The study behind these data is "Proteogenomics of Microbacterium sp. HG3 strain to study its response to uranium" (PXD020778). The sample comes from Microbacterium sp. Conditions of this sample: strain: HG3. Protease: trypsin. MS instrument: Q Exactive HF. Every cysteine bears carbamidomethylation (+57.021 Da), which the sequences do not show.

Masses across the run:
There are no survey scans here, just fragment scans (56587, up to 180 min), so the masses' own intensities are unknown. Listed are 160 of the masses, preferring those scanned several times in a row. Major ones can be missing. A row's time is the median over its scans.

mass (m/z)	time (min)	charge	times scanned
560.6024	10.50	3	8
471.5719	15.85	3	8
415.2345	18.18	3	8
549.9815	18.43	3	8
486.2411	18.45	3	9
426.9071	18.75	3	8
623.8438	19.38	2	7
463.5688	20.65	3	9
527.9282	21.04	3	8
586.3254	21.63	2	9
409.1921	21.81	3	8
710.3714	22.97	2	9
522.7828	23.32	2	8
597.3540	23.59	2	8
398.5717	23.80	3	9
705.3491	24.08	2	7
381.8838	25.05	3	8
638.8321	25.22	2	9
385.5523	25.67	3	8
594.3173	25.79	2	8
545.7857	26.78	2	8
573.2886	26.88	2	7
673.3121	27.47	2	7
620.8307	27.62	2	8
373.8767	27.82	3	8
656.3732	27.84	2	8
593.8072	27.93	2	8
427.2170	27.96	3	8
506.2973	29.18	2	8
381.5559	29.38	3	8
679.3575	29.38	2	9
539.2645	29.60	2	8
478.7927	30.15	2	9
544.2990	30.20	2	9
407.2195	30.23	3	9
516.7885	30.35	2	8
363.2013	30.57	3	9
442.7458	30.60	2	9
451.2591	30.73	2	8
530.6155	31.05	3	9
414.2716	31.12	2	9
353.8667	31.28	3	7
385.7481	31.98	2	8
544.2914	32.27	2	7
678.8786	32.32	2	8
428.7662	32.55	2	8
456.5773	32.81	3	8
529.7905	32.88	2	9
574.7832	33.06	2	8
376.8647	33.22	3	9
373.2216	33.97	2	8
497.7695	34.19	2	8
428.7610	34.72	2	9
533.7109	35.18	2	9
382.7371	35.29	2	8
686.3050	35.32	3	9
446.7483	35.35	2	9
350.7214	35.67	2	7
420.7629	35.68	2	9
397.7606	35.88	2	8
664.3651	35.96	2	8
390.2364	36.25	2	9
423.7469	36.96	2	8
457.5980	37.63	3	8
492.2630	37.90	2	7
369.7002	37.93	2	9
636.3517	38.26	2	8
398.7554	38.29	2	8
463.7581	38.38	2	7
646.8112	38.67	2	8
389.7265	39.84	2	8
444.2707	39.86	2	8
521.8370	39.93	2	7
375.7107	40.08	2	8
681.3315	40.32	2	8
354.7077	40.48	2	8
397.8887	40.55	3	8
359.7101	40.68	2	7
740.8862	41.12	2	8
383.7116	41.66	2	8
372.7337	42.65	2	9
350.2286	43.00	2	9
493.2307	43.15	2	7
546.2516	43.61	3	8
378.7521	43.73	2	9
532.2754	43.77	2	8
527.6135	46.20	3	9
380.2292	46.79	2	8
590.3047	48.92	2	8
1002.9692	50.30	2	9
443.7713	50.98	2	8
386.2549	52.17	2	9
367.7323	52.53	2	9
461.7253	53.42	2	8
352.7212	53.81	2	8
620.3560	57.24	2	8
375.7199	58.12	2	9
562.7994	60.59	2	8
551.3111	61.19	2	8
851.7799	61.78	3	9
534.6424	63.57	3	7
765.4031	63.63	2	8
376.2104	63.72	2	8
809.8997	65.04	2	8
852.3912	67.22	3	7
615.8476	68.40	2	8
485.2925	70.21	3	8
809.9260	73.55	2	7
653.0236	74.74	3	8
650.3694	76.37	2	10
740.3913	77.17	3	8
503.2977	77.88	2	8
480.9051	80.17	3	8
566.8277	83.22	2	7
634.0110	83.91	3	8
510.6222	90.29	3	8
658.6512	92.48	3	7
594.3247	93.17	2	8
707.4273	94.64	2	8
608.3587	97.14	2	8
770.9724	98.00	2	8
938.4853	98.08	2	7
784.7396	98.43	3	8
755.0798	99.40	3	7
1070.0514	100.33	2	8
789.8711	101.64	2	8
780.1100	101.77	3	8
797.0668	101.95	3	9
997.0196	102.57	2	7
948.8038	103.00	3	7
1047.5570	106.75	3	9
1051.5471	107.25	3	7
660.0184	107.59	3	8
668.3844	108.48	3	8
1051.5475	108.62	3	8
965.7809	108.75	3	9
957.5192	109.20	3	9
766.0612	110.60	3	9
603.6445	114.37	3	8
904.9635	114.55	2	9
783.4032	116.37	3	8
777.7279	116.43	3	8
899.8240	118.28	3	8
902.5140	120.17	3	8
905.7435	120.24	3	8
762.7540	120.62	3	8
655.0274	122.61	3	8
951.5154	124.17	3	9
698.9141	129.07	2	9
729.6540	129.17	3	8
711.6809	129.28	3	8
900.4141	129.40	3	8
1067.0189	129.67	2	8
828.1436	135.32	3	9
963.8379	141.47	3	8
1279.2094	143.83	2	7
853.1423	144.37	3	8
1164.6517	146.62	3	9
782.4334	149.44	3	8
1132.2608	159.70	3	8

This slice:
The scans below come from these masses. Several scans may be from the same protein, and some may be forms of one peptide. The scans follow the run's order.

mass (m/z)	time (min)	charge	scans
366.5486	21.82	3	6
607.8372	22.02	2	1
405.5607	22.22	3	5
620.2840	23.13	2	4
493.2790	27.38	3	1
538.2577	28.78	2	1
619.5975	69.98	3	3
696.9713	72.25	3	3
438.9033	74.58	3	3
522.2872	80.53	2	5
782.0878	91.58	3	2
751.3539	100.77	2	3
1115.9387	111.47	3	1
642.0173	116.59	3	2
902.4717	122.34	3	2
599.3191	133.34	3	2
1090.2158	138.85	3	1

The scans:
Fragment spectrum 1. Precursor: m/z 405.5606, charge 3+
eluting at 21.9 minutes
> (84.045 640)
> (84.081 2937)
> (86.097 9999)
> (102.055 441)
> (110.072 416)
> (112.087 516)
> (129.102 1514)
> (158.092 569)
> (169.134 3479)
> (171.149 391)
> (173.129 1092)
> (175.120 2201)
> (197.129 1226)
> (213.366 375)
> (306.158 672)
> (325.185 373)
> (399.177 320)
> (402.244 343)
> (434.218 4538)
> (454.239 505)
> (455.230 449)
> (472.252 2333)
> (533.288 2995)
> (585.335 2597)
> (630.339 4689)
Candidates: {"KGQTGLPVQMR": "99%"}
Protein: Cytochrome c oxidase subunit II (coxB, A0ACD4B9L5, Microbacterium maritypicum)
Ion assignments: 175.12 [y1], 306.16 [y2], 434.22 [y3], 533.29 [y4], 630.34 [y5], 472.25 [b5], 585.34 [b6], 158.09 [y1-NH3], 454.24 [b5-H2O], 455.23 [b5-NH3], 169.13 [internal-PV-CO], 197.13 [internal-PV], 325.19 [internal-PVQ], 84.05 [imm. Q-NH3], 84.08 [imm. K-NH3], 86.10 [imm. L/I], 112.09 [imm. R-NH3]

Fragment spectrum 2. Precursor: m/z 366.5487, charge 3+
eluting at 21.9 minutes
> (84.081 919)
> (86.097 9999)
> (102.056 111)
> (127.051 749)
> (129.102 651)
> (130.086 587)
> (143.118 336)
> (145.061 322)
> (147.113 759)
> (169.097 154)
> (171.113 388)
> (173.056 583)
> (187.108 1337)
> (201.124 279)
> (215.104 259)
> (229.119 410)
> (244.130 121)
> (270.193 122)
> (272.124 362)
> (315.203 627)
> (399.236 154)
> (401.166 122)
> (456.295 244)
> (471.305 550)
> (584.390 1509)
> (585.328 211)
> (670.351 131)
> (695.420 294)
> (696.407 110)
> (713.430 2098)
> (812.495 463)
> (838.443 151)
Candidates: {"LGDVELRPAK": "99%"}
Protein: Protein GrpE (grpE, A0AAJ5VAQ6, Microbacterium maritypicum)
Ion assignments: 147.11 [y1], 315.20 [y3], 471.31 [y4], 584.39 [y5], 713.43 [y6], 812.50 [y7], 171.11 [b2], 129.10 [y1-H2O], 130.09 [y1-NH3], 201.12 [y2-NH3], 695.42 [y6-H2O], 696.41 [y6-NH3], 143.12 [a2], 145.06 [internal-GD-CO], 169.10 [internal-PA], 173.06 [internal-GD], 187.11 [internal-DV-CO], 215.10 [internal-DV], 229.12 [internal-VE], 270.19 [internal-LR], 272.12 [internal-GDV], 399.24 [internal-ELR], 401.17 [internal-GDVE], 84.08 [imm. K-NH3], 86.10 [imm. L/I], 102.06 [imm. E]

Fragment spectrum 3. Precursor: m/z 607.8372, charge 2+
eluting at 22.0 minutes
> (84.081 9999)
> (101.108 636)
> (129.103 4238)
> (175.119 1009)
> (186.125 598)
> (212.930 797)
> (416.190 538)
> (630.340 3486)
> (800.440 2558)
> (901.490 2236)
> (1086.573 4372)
Candidates: {"KGQTGLPVQMR": "99%"}
Protein: Cytochrome c oxidase subunit II (coxB, A0ACD4B9L5, Microbacterium maritypicum)
Ion assignments: 175.12 [y1], 630.34 [y5], 800.44 [y7], 901.49 [y8], 1086.57 [y10], 186.13 [b2], 101.11 [a1], 84.08 [imm. K-NH3]

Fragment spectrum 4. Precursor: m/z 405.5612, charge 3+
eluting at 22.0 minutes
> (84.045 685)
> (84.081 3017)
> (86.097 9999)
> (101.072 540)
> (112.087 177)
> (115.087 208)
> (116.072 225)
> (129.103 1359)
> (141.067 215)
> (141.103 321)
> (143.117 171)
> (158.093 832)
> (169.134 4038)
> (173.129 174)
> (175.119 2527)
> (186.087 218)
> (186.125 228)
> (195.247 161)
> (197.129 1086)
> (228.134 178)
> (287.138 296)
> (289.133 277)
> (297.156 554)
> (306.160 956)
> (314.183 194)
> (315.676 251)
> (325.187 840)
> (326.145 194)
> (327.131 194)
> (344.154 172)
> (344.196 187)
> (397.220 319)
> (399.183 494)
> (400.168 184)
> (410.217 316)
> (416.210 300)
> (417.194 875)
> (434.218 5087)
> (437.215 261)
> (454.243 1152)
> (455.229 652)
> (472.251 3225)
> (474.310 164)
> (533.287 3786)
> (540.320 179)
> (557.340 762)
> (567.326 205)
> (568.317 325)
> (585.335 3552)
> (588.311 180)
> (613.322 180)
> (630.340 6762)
Same precursor as scan 1 and at about the same time. Recurring here: scan 1's b5, b6, y1, y2, y3, y4 and y5.
Candidates: {"KGQTGLPVQMR": "99%"}
Protein: Cytochrome c oxidase subunit II (coxB, A0ACD4B9L5, Microbacterium maritypicum)
Ion assignments: 175.12 [y1], 306.16 [y2], 434.22 [y3], 533.29 [y4], 630.34 [y5], 315.68 [y5^2], 186.13 [b2], 314.18 [b3], 472.25 [b5], 585.34 [b6], 158.09 [y1-NH3], 289.13 [y2-NH3], 416.21 [y3-H2O], 417.19 [y3-NH3], 297.16 [b3-NH3], 397.22 [b4-H2O], 454.24 [b5-H2O], 455.23 [b5-NH3], 567.33 [b6-H2O], 557.34 [a6], 169.13 [internal-PV-CO], 186.09 [internal-GQ], 197.13 [internal-PV], 228.13 [internal-VQ], 287.14 [internal-GQT], 325.19 [internal-PVQ], 344.15 [internal-GQTG], 84.05 [imm. Q-NH3], 84.08 [imm. K-NH3], 86.10 [imm. L/I], 101.07 [imm. Q], 112.09 [imm. R-NH3]

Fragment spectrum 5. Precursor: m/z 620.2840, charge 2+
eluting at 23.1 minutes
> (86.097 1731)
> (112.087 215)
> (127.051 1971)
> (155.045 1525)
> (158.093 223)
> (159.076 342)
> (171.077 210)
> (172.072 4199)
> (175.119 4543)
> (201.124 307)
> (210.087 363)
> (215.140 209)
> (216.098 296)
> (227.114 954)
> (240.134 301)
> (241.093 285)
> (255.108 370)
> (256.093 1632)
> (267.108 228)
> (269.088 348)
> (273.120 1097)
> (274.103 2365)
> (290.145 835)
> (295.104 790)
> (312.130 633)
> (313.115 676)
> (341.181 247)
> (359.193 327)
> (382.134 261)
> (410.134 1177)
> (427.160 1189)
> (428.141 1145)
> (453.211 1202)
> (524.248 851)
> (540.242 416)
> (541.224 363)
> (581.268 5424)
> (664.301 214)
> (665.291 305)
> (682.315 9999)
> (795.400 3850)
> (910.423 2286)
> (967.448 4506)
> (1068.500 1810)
Candidates: {"GNTGDITGAYDR": "99%"}
Protein: Cytochrome c oxidase subunit II (coxB, A0ACD4B9L5, Microbacterium maritypicum)
Ion assignments: 175.12 [y1], 290.15 [y2], 453.21 [y3], 524.25 [y4], 581.27 [y5], 682.32 [y6], 795.40 [y7], 910.42 [y8], 967.45 [y9], 1068.50 [y10], 172.07 [b2], 273.12 [b3], 158.09 [y1-NH3], 664.30 [y6-H2O], 665.29 [y6-NH3], 155.05 [b2-NH3], 255.11 [b3-H2O], 256.09 [b3-NH3], 312.13 [b4-H2O], 313.12 [b4-NH3], 427.16 [b5-H2O], 428.14 [b5-NH3], 540.24 [b6-H2O], 541.22 [b6-NH3], 159.08 [internal-TG], 215.14 [internal-IT], 216.10 [internal-NT], 274.10 [internal-TGD], 86.10 [imm. L/I], 112.09 [imm. R-NH3]

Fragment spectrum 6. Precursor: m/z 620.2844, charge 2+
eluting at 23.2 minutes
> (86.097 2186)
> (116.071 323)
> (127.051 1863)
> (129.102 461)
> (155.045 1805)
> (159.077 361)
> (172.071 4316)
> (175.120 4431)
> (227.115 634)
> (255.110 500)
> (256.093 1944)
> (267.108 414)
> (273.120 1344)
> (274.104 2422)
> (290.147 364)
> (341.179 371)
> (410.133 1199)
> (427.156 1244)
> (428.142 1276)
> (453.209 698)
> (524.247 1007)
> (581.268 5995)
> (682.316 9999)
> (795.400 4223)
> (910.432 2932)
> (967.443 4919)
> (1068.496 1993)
The same precursor as scan 5 and at about the same time. Recurring here: scan 5's y3, y4, y5, y6, y7, y8, y9 and y10.
Candidates: {"GNTGDITGAYDR": "99%"}
Protein: Cytochrome c oxidase subunit II (coxB, A0ACD4B9L5, Microbacterium maritypicum)
Ion assignments: 175.12 [y1], 290.15 [y2], 453.21 [y3], 524.25 [y4], 581.27 [y5], 682.32 [y6], 795.40 [y7], 910.43 [y8], 967.44 [y9], 1068.50 [y10], 172.07 [b2], 273.12 [b3], 155.05 [b2-NH3], 255.11 [b3-H2O], 256.09 [b3-NH3], 427.16 [b5-H2O], 428.14 [b5-NH3], 159.08 [internal-TG], 274.10 [internal-TGD], 86.10 [imm. L/I]

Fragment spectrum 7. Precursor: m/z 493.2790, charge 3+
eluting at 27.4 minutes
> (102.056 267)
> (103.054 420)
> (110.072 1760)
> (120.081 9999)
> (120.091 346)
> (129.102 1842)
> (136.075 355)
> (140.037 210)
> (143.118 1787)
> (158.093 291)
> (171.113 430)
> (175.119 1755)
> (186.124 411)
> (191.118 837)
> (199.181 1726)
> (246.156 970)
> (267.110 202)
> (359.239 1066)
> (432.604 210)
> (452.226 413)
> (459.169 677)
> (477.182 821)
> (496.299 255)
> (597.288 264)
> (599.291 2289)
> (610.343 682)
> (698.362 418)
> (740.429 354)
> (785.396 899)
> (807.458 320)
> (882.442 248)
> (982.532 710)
Candidates: {"LLDRLEQGGHIAR": "99%"}
Ion assignments: 175.12 [y1], 246.16 [y2], 359.24 [y3], 496.30 [y4], 610.34 [y6], 740.43 [b6], 982.53 [b9], 158.09 [y1-NH3], 199.18 [a2], 102.06 [imm. E], 110.07 [imm. H]
Probable co-eluting peptide: KMHEAPSVFNYR (3+), giving 452.23 [y3], 599.29 [y4], 698.36 [y5], 785.40 [y6], 882.44 [y7]

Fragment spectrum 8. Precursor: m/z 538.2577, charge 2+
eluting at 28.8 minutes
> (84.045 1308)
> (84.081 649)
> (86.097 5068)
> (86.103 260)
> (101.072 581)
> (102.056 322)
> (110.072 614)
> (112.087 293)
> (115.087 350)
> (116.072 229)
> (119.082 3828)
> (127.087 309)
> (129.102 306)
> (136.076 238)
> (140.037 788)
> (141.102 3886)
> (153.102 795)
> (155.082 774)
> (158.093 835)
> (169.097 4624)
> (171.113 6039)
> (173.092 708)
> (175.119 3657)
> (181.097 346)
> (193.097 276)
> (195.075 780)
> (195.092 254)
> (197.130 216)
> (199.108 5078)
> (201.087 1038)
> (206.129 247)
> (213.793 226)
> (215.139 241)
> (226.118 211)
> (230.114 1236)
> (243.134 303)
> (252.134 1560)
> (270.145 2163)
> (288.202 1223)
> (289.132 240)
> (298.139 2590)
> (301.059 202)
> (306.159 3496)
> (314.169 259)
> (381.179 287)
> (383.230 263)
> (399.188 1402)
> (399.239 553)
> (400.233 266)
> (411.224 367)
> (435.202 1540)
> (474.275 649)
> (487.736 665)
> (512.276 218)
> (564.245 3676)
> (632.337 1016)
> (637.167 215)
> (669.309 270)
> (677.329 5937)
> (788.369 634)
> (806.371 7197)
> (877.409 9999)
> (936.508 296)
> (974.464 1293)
Candidates: {"TPAEIEEMR": "99%"}
Ion assignments: 175.12 [y1], 306.16 [y2], 435.20 [y3], 564.25 [y4], 677.33 [y5], 806.37 [y6], 877.41 [y7], 974.46 [y8], 487.74 [y8^2], 199.11 [b2], 270.15 [b3], 399.19 [b4], 512.28 [b5], 158.09 [y1-NH3], 289.13 [y2-NH3], 181.10 [b2-H2O], 252.13 [b3-H2O], 381.18 [b4-H2O], 171.11 [a2], 141.10 [internal-PA-CO], 169.10 [internal-PA], 173.09 [internal-AE-CO], 201.09 [internal-AE], 215.14 [internal-EI-CO], 243.13 [internal-EI], 298.14 [internal-PAE], 314.17 [internal-AEI], 411.22 [internal-PAEI], 669.31 [internal-PAEIEE], 84.05 [imm. E-H2O], 86.10 [imm. L/I], 102.06 [imm. E], 112.09 [imm. R-NH3]

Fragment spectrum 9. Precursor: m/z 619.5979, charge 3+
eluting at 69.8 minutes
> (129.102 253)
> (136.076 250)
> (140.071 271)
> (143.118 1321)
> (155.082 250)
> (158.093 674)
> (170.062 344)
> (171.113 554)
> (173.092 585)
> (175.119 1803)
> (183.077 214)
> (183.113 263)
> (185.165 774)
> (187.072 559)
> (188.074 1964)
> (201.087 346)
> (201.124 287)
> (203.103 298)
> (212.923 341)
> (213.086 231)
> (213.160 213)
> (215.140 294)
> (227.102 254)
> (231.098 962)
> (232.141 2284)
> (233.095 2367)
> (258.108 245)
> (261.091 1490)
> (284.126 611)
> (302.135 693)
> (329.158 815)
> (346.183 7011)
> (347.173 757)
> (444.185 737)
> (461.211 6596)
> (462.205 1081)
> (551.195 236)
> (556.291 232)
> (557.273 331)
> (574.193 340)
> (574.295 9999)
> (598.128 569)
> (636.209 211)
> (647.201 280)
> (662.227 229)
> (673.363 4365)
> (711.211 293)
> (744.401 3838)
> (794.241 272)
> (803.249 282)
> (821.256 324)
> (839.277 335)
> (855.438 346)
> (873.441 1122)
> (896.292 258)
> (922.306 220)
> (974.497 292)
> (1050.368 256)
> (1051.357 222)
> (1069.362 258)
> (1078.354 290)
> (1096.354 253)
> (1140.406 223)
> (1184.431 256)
Candidates: unassigned

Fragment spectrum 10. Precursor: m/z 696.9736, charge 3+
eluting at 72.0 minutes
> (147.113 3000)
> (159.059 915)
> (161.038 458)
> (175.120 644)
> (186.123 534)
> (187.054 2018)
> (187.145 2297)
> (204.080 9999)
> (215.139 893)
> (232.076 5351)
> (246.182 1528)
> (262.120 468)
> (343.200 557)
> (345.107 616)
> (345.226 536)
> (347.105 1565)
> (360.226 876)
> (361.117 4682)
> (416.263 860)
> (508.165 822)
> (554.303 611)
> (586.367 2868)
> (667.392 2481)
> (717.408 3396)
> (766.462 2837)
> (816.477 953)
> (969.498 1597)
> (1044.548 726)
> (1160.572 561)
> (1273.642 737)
Candidates: {"CAELCGEYHSMMLFNVK": "90%"}
Protein: Cytochrome c oxidase subunit II (coxB, A0ACD4B9L5, Microbacterium maritypicum)
Ion assignments: 147.11 [y1], 246.18 [y2], 360.23 [y3], 969.50 [y8], 232.08 [b2], 361.12 [b3], 343.20 [y3-NH3], 204.08 [a2], 262.12 [internal-FN], 347.11 [internal-CGE]

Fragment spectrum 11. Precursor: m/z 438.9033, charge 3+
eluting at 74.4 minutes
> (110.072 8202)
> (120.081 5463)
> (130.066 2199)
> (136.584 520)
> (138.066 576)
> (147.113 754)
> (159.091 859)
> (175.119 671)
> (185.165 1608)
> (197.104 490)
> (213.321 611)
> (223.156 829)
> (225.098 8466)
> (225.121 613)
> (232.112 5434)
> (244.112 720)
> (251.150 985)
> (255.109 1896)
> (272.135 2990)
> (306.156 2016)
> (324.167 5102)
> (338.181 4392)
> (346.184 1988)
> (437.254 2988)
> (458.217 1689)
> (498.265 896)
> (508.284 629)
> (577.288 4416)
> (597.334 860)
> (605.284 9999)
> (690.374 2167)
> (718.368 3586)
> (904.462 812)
Candidates: {"DRWFLVSHIAA": "99%"}
Protein: DNA starvation/stationary phase protection protein (NMQ05_09340, A0ACD4B1F5, Microbacterium maritypicum)
Ion assignments: 498.27 [y5], 597.33 [y6], 272.14 [b2], 458.22 [b3], 605.28 [b4], 718.37 [b5], 904.46 [b7], 255.11 [b2-NH3], 577.29 [a4], 690.37 [a5], 197.10 [internal-SH-CO], 223.16 [internal-HI-CO], 225.10 [internal-SH], 251.15 [internal-HI], 306.16 [internal-VSH-H2O], 324.17 [internal-VSH], 338.18 [internal-SHI], 437.25 [internal-LVSH], 110.07 [imm. H], 120.08 [imm. F], 159.09 [imm. W]

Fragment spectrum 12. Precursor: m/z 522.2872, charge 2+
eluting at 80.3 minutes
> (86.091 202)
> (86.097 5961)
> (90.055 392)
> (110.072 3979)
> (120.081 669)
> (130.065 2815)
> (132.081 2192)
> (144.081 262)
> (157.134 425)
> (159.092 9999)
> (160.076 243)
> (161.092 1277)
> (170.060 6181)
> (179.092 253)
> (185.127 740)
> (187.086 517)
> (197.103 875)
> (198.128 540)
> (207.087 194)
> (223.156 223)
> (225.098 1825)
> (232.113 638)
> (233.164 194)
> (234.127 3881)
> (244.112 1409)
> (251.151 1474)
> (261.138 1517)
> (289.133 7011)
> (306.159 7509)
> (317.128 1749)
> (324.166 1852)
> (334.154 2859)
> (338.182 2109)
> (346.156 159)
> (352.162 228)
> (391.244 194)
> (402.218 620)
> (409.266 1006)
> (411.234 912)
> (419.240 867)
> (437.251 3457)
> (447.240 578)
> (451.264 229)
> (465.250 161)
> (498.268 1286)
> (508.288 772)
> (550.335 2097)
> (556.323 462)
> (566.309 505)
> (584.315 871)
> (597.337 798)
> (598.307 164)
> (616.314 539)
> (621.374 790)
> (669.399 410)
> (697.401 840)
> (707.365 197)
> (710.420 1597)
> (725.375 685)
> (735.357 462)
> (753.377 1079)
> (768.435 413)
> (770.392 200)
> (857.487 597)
Against scan 11, the neutral mass is about 271.13 Da lighter. Shared peaks include scan 11's y5 and y6. Shifted by that mass: that scan's b4 to 334.15 (b2 here), b5 to 447.24 (b3 here).
Candidates: {"WFLVSHIAA": "99%"}
Protein: DNA starvation/stationary phase protection protein (NMQ05_09340, A0ACD4B1F5, Microbacterium maritypicum)
Ion assignments: 90.06 [y1], 161.09 [y2], 411.23 [y4], 498.27 [y5], 597.34 [y6], 710.42 [y7], 857.49 [y8], 334.15 [b2], 447.24 [b3], 770.39 [b6], 306.16 [a2], 419.24 [a3], 157.13 [internal-IA-CO], 185.13 [internal-IA], 197.10 [internal-SH-CO], 207.09 [internal-SH-H2O], 223.16 [internal-HI-CO], 225.10 [internal-SH], 251.15 [internal-HI], 324.17 [internal-VSH], 338.18 [internal-SHI], 437.25 [internal-LVSH], 86.10 [imm. L/I], 110.07 [imm. H], 120.08 [imm. F], 159.09 [imm. W]

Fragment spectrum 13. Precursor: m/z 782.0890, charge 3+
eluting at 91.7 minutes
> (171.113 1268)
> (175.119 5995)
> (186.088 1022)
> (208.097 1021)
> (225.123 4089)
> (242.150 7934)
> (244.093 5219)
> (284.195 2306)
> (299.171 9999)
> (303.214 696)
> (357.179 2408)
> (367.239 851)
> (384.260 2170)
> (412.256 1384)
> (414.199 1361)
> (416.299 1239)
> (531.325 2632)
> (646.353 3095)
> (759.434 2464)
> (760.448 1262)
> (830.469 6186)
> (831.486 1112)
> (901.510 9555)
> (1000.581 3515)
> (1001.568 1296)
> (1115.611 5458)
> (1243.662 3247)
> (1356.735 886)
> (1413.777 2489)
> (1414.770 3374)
Candidates: {"LQGLIDQYGLQDVAALDDLKR": "99%"}
Ion assignments: 175.12 [y1], 303.21 [y2], 416.30 [y3], 531.33 [y4], 646.35 [y5], 759.43 [y6], 830.47 [y7], 901.51 [y8], 1000.58 [y9], 1115.61 [y10], 1243.66 [y11], 1356.74 [y12], 1413.78 [y13], 242.15 [b2], 299.17 [b3], 412.26 [b4], 225.12 [b2-NH3], 384.26 [a4], 171.11 [internal-GL], 186.09 [internal-QG], 244.09 [internal-DQ], 284.20 [internal-GLI], 357.18 [internal-IDQ], 414.20 [internal-GLQD], 1414.77 [y13 13C]

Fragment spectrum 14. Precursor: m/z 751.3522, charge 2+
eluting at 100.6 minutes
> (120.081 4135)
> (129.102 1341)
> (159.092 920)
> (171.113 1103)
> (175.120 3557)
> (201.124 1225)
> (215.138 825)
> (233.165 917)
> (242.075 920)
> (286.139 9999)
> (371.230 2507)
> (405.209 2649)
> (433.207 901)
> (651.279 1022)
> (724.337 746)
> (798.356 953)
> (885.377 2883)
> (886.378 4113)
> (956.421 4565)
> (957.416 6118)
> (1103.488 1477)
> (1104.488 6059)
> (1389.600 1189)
Candidates: {"IGDLFASFMDTER": "99%"}
Ion assignments: 175.12 [y1], 405.21 [y3], 651.28 [y5], 798.36 [y6], 885.38 [y7], 956.42 [y8], 1103.49 [y9], 171.11 [b2], 286.14 [b3], 433.21 [internal-GDLF], 120.08 [imm. F]

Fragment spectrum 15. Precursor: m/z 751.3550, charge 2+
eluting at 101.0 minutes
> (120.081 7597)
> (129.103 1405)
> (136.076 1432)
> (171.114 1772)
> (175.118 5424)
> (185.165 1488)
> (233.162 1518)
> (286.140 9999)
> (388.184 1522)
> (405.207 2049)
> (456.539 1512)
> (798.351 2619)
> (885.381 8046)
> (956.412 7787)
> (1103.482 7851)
The same precursor as scan 14 and at about the same time. Recurring here: scan 14's b2, b3, y1, y3, y6, y7, y8 and y9.
Candidates: {"IGDLFASFMDTER": "99%"}
Ion assignments: 175.12 [y1], 405.21 [y3], 798.35 [y6], 885.38 [y7], 956.41 [y8], 1103.48 [y9], 171.11 [b2], 286.14 [b3], 388.18 [y3-NH3], 120.08 [imm. F]

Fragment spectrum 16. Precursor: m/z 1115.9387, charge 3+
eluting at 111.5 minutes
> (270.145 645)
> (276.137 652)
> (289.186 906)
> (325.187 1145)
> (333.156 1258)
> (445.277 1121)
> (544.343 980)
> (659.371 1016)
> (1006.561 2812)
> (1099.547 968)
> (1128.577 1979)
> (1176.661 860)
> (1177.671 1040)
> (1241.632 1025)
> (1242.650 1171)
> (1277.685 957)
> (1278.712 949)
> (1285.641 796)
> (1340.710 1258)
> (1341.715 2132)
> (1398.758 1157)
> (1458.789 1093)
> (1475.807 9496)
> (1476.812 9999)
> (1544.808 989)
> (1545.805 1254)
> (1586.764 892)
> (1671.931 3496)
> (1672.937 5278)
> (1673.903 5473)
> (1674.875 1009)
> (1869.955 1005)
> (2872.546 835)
Candidates: none found
Part of the spectrum fits: KLPTAWSSQELVGFQPVPTTGLSFLDVGVAAK (3+), giving 289.19 [y3], 445.28 [y5], 544.34 [y6], 659.37 [y7], 1006.56 [y10], 1176.66 [y12], 1475.81 [y15], 1544.81 [b14], 1671.93 [y17]

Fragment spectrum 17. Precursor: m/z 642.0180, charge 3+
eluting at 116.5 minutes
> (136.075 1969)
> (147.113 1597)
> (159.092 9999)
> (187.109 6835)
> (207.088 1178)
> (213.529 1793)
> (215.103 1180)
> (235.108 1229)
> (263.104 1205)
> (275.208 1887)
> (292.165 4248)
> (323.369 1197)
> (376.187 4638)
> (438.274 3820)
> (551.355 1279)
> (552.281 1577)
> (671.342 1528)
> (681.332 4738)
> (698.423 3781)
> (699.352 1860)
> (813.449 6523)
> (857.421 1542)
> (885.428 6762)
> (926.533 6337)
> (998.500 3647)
Candidates: {"DVIHSFWIIDFLYKK": "99%"}
Protein: Cytochrome c oxidase subunit II (coxB, A0ACD4B9L5, Microbacterium maritypicum)
Ion assignments: 147.11 [y1], 275.21 [y2], 438.27 [y3], 551.36 [y4], 698.42 [y5], 813.45 [y6], 926.53 [y7], 215.10 [b2], 552.28 [b5], 699.35 [b6], 885.43 [b7], 998.50 [b8], 681.33 [b6-H2O], 187.11 [a2], 235.11 [internal-SF], 263.10 [internal-DF], 292.17 [internal-YK], 376.19 [internal-IDF], 136.08 [imm. Y], 159.09 [imm. W]

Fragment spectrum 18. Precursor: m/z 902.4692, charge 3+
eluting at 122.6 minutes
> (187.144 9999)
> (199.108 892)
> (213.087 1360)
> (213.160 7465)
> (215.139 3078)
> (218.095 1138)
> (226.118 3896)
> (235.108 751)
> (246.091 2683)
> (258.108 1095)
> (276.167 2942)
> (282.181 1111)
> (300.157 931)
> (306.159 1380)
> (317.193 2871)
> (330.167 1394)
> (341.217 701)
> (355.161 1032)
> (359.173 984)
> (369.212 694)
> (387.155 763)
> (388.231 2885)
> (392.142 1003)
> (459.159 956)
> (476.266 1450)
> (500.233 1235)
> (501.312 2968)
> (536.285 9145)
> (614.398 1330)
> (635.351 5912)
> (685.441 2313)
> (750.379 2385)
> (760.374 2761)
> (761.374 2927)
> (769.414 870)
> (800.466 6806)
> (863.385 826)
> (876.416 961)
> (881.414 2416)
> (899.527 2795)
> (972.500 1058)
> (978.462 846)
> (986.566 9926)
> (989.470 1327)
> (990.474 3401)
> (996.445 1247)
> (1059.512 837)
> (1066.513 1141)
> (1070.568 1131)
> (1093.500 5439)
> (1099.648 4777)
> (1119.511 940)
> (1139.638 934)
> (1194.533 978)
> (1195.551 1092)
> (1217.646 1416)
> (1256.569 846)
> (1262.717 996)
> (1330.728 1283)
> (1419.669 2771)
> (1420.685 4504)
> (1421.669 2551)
Candidates: {"LADEAVGLGGSTAAETYLSVDALLAAAR": "90%"}
Ion assignments: 317.19 [y3], 388.23 [y4], 501.31 [y5], 614.40 [y6], 685.44 [y7], 800.47 [y8], 899.53 [y9], 986.57 [y10], 1099.65 [y11], 1262.72 [y12], 300.16 [b3], 500.23 [b5], 769.41 [b8], 341.22 [internal-AVGL], 387.16 [internal-ADEA]

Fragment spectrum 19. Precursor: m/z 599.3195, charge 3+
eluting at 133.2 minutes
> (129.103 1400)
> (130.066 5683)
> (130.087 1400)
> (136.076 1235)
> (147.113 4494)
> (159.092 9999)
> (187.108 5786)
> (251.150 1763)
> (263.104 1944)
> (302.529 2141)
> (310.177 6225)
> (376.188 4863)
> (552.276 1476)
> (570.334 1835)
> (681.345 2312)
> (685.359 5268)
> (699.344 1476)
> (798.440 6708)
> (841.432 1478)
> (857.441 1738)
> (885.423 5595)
Compared with scan 17, the neutral mass is about 128.10 Da lighter. Recurring here: that scan's b5, b6, b7 and y1. Shifted by that mass: scan 17's y3 to 310.18 (y2 here), y5 to 570.33 (y4 here), y6 to 685.36 (y5 here), y7 to 798.44 (y6 here).
Candidates: {"DVIHSFWIIDFLYK": "99%"}
Protein: Cytochrome c oxidase subunit II (coxB, A0ACD4B9L5, Microbacterium maritypicum)
Ion assignments: 147.11 [y1], 310.18 [y2], 570.33 [y4], 685.36 [y5], 798.44 [y6], 552.28 [b5], 699.34 [b6], 885.42 [b7], 129.10 [y1-H2O], 130.09 [y1-NH3], 681.35 [b6-H2O], 187.11 [a2], 251.15 [internal-IH], 263.10 [internal-DF], 376.19 [internal-IDF], 136.08 [imm. Y], 159.09 [imm. W]

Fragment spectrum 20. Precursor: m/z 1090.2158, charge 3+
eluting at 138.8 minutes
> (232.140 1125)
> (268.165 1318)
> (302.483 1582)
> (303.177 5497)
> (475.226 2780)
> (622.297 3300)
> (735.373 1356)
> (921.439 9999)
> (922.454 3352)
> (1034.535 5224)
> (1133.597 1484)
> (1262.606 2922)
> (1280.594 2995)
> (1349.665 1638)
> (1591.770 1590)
Candidates: {"VGGFVASAEGFTGQPGVINGSSDVLGEIFGDAGR as its M+1 isotope": "40%", "VGGFVASAEGFTGQPGVIN(+0.98)GSSDVLGEIFGDAGR": "15%"}
Protein: RidA family protein (PWF71_13050, A0AAJ5V9X6, Microbacterium maritypicum), if the peptide is right
Ion assignments (best match): 232.14 [y2], 303.18 [y3], 475.23 [y5], 622.30 [y6], 735.37 [y7], 921.44 [y9], 1034.54 [y10], 1133.60 [y11]

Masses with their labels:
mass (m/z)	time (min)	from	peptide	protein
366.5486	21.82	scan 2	LGDVELRPAK	grpE
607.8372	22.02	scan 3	KGQTGLPVQMR	coxB
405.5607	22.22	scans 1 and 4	KGQTGLPVQMR	coxB
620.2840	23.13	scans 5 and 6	GNTGDITGAYDR	coxB
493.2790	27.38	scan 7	LLDRLEQGGHIAR	-
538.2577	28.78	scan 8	TPAEIEEMR	-
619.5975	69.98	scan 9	unlabelled	-
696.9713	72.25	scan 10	CAELCGEYHSMMLFNVK	coxB
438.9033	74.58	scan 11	DRWFLVSHIAA	DNA starvation/stationary phase protection protein (A0ACD4B1F5)
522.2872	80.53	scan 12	WFLVSHIAA	DNA starvation/stationary phase protection protein (A0ACD4B1F5)
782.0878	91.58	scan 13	LQGLIDQYGLQDVAALDDLKR	-
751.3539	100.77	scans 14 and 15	IGDLFASFMDTER	-
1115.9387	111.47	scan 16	unlabelled	-
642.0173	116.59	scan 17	DVIHSFWIIDFLYKK	coxB
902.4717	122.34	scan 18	LADEAVGLGGSTAAETYLSVDALLAAAR	-
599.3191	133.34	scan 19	DVIHSFWIIDFLYK	coxB
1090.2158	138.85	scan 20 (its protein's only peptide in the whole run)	VGGFVASAEGFTGQPGVINGSSDVLGEIFGDAGR as its M+1 isotope (only a guess)	RidA family protein (A0AAJ5V9X6), if the peptide is right (rests on one peptide)

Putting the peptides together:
- Scans 1, 3, 4, 5, 6, 10, 17 and 19: 5 peptides of Cytochrome c oxidase subunit II (coxB, A0ACD4B9L5, Microbacterium maritypicum). These scans cover residues 84-94, 199-213, 237-253 and 271-282 of its 300 residues.
- Scans 11 and 12: 2 peptides of DNA starvation/stationary phase protection protein (NMQ05_09340, A0ACD4B1F5, Microbacterium maritypicum). These scans cover residues 151-161 of its 161 residues.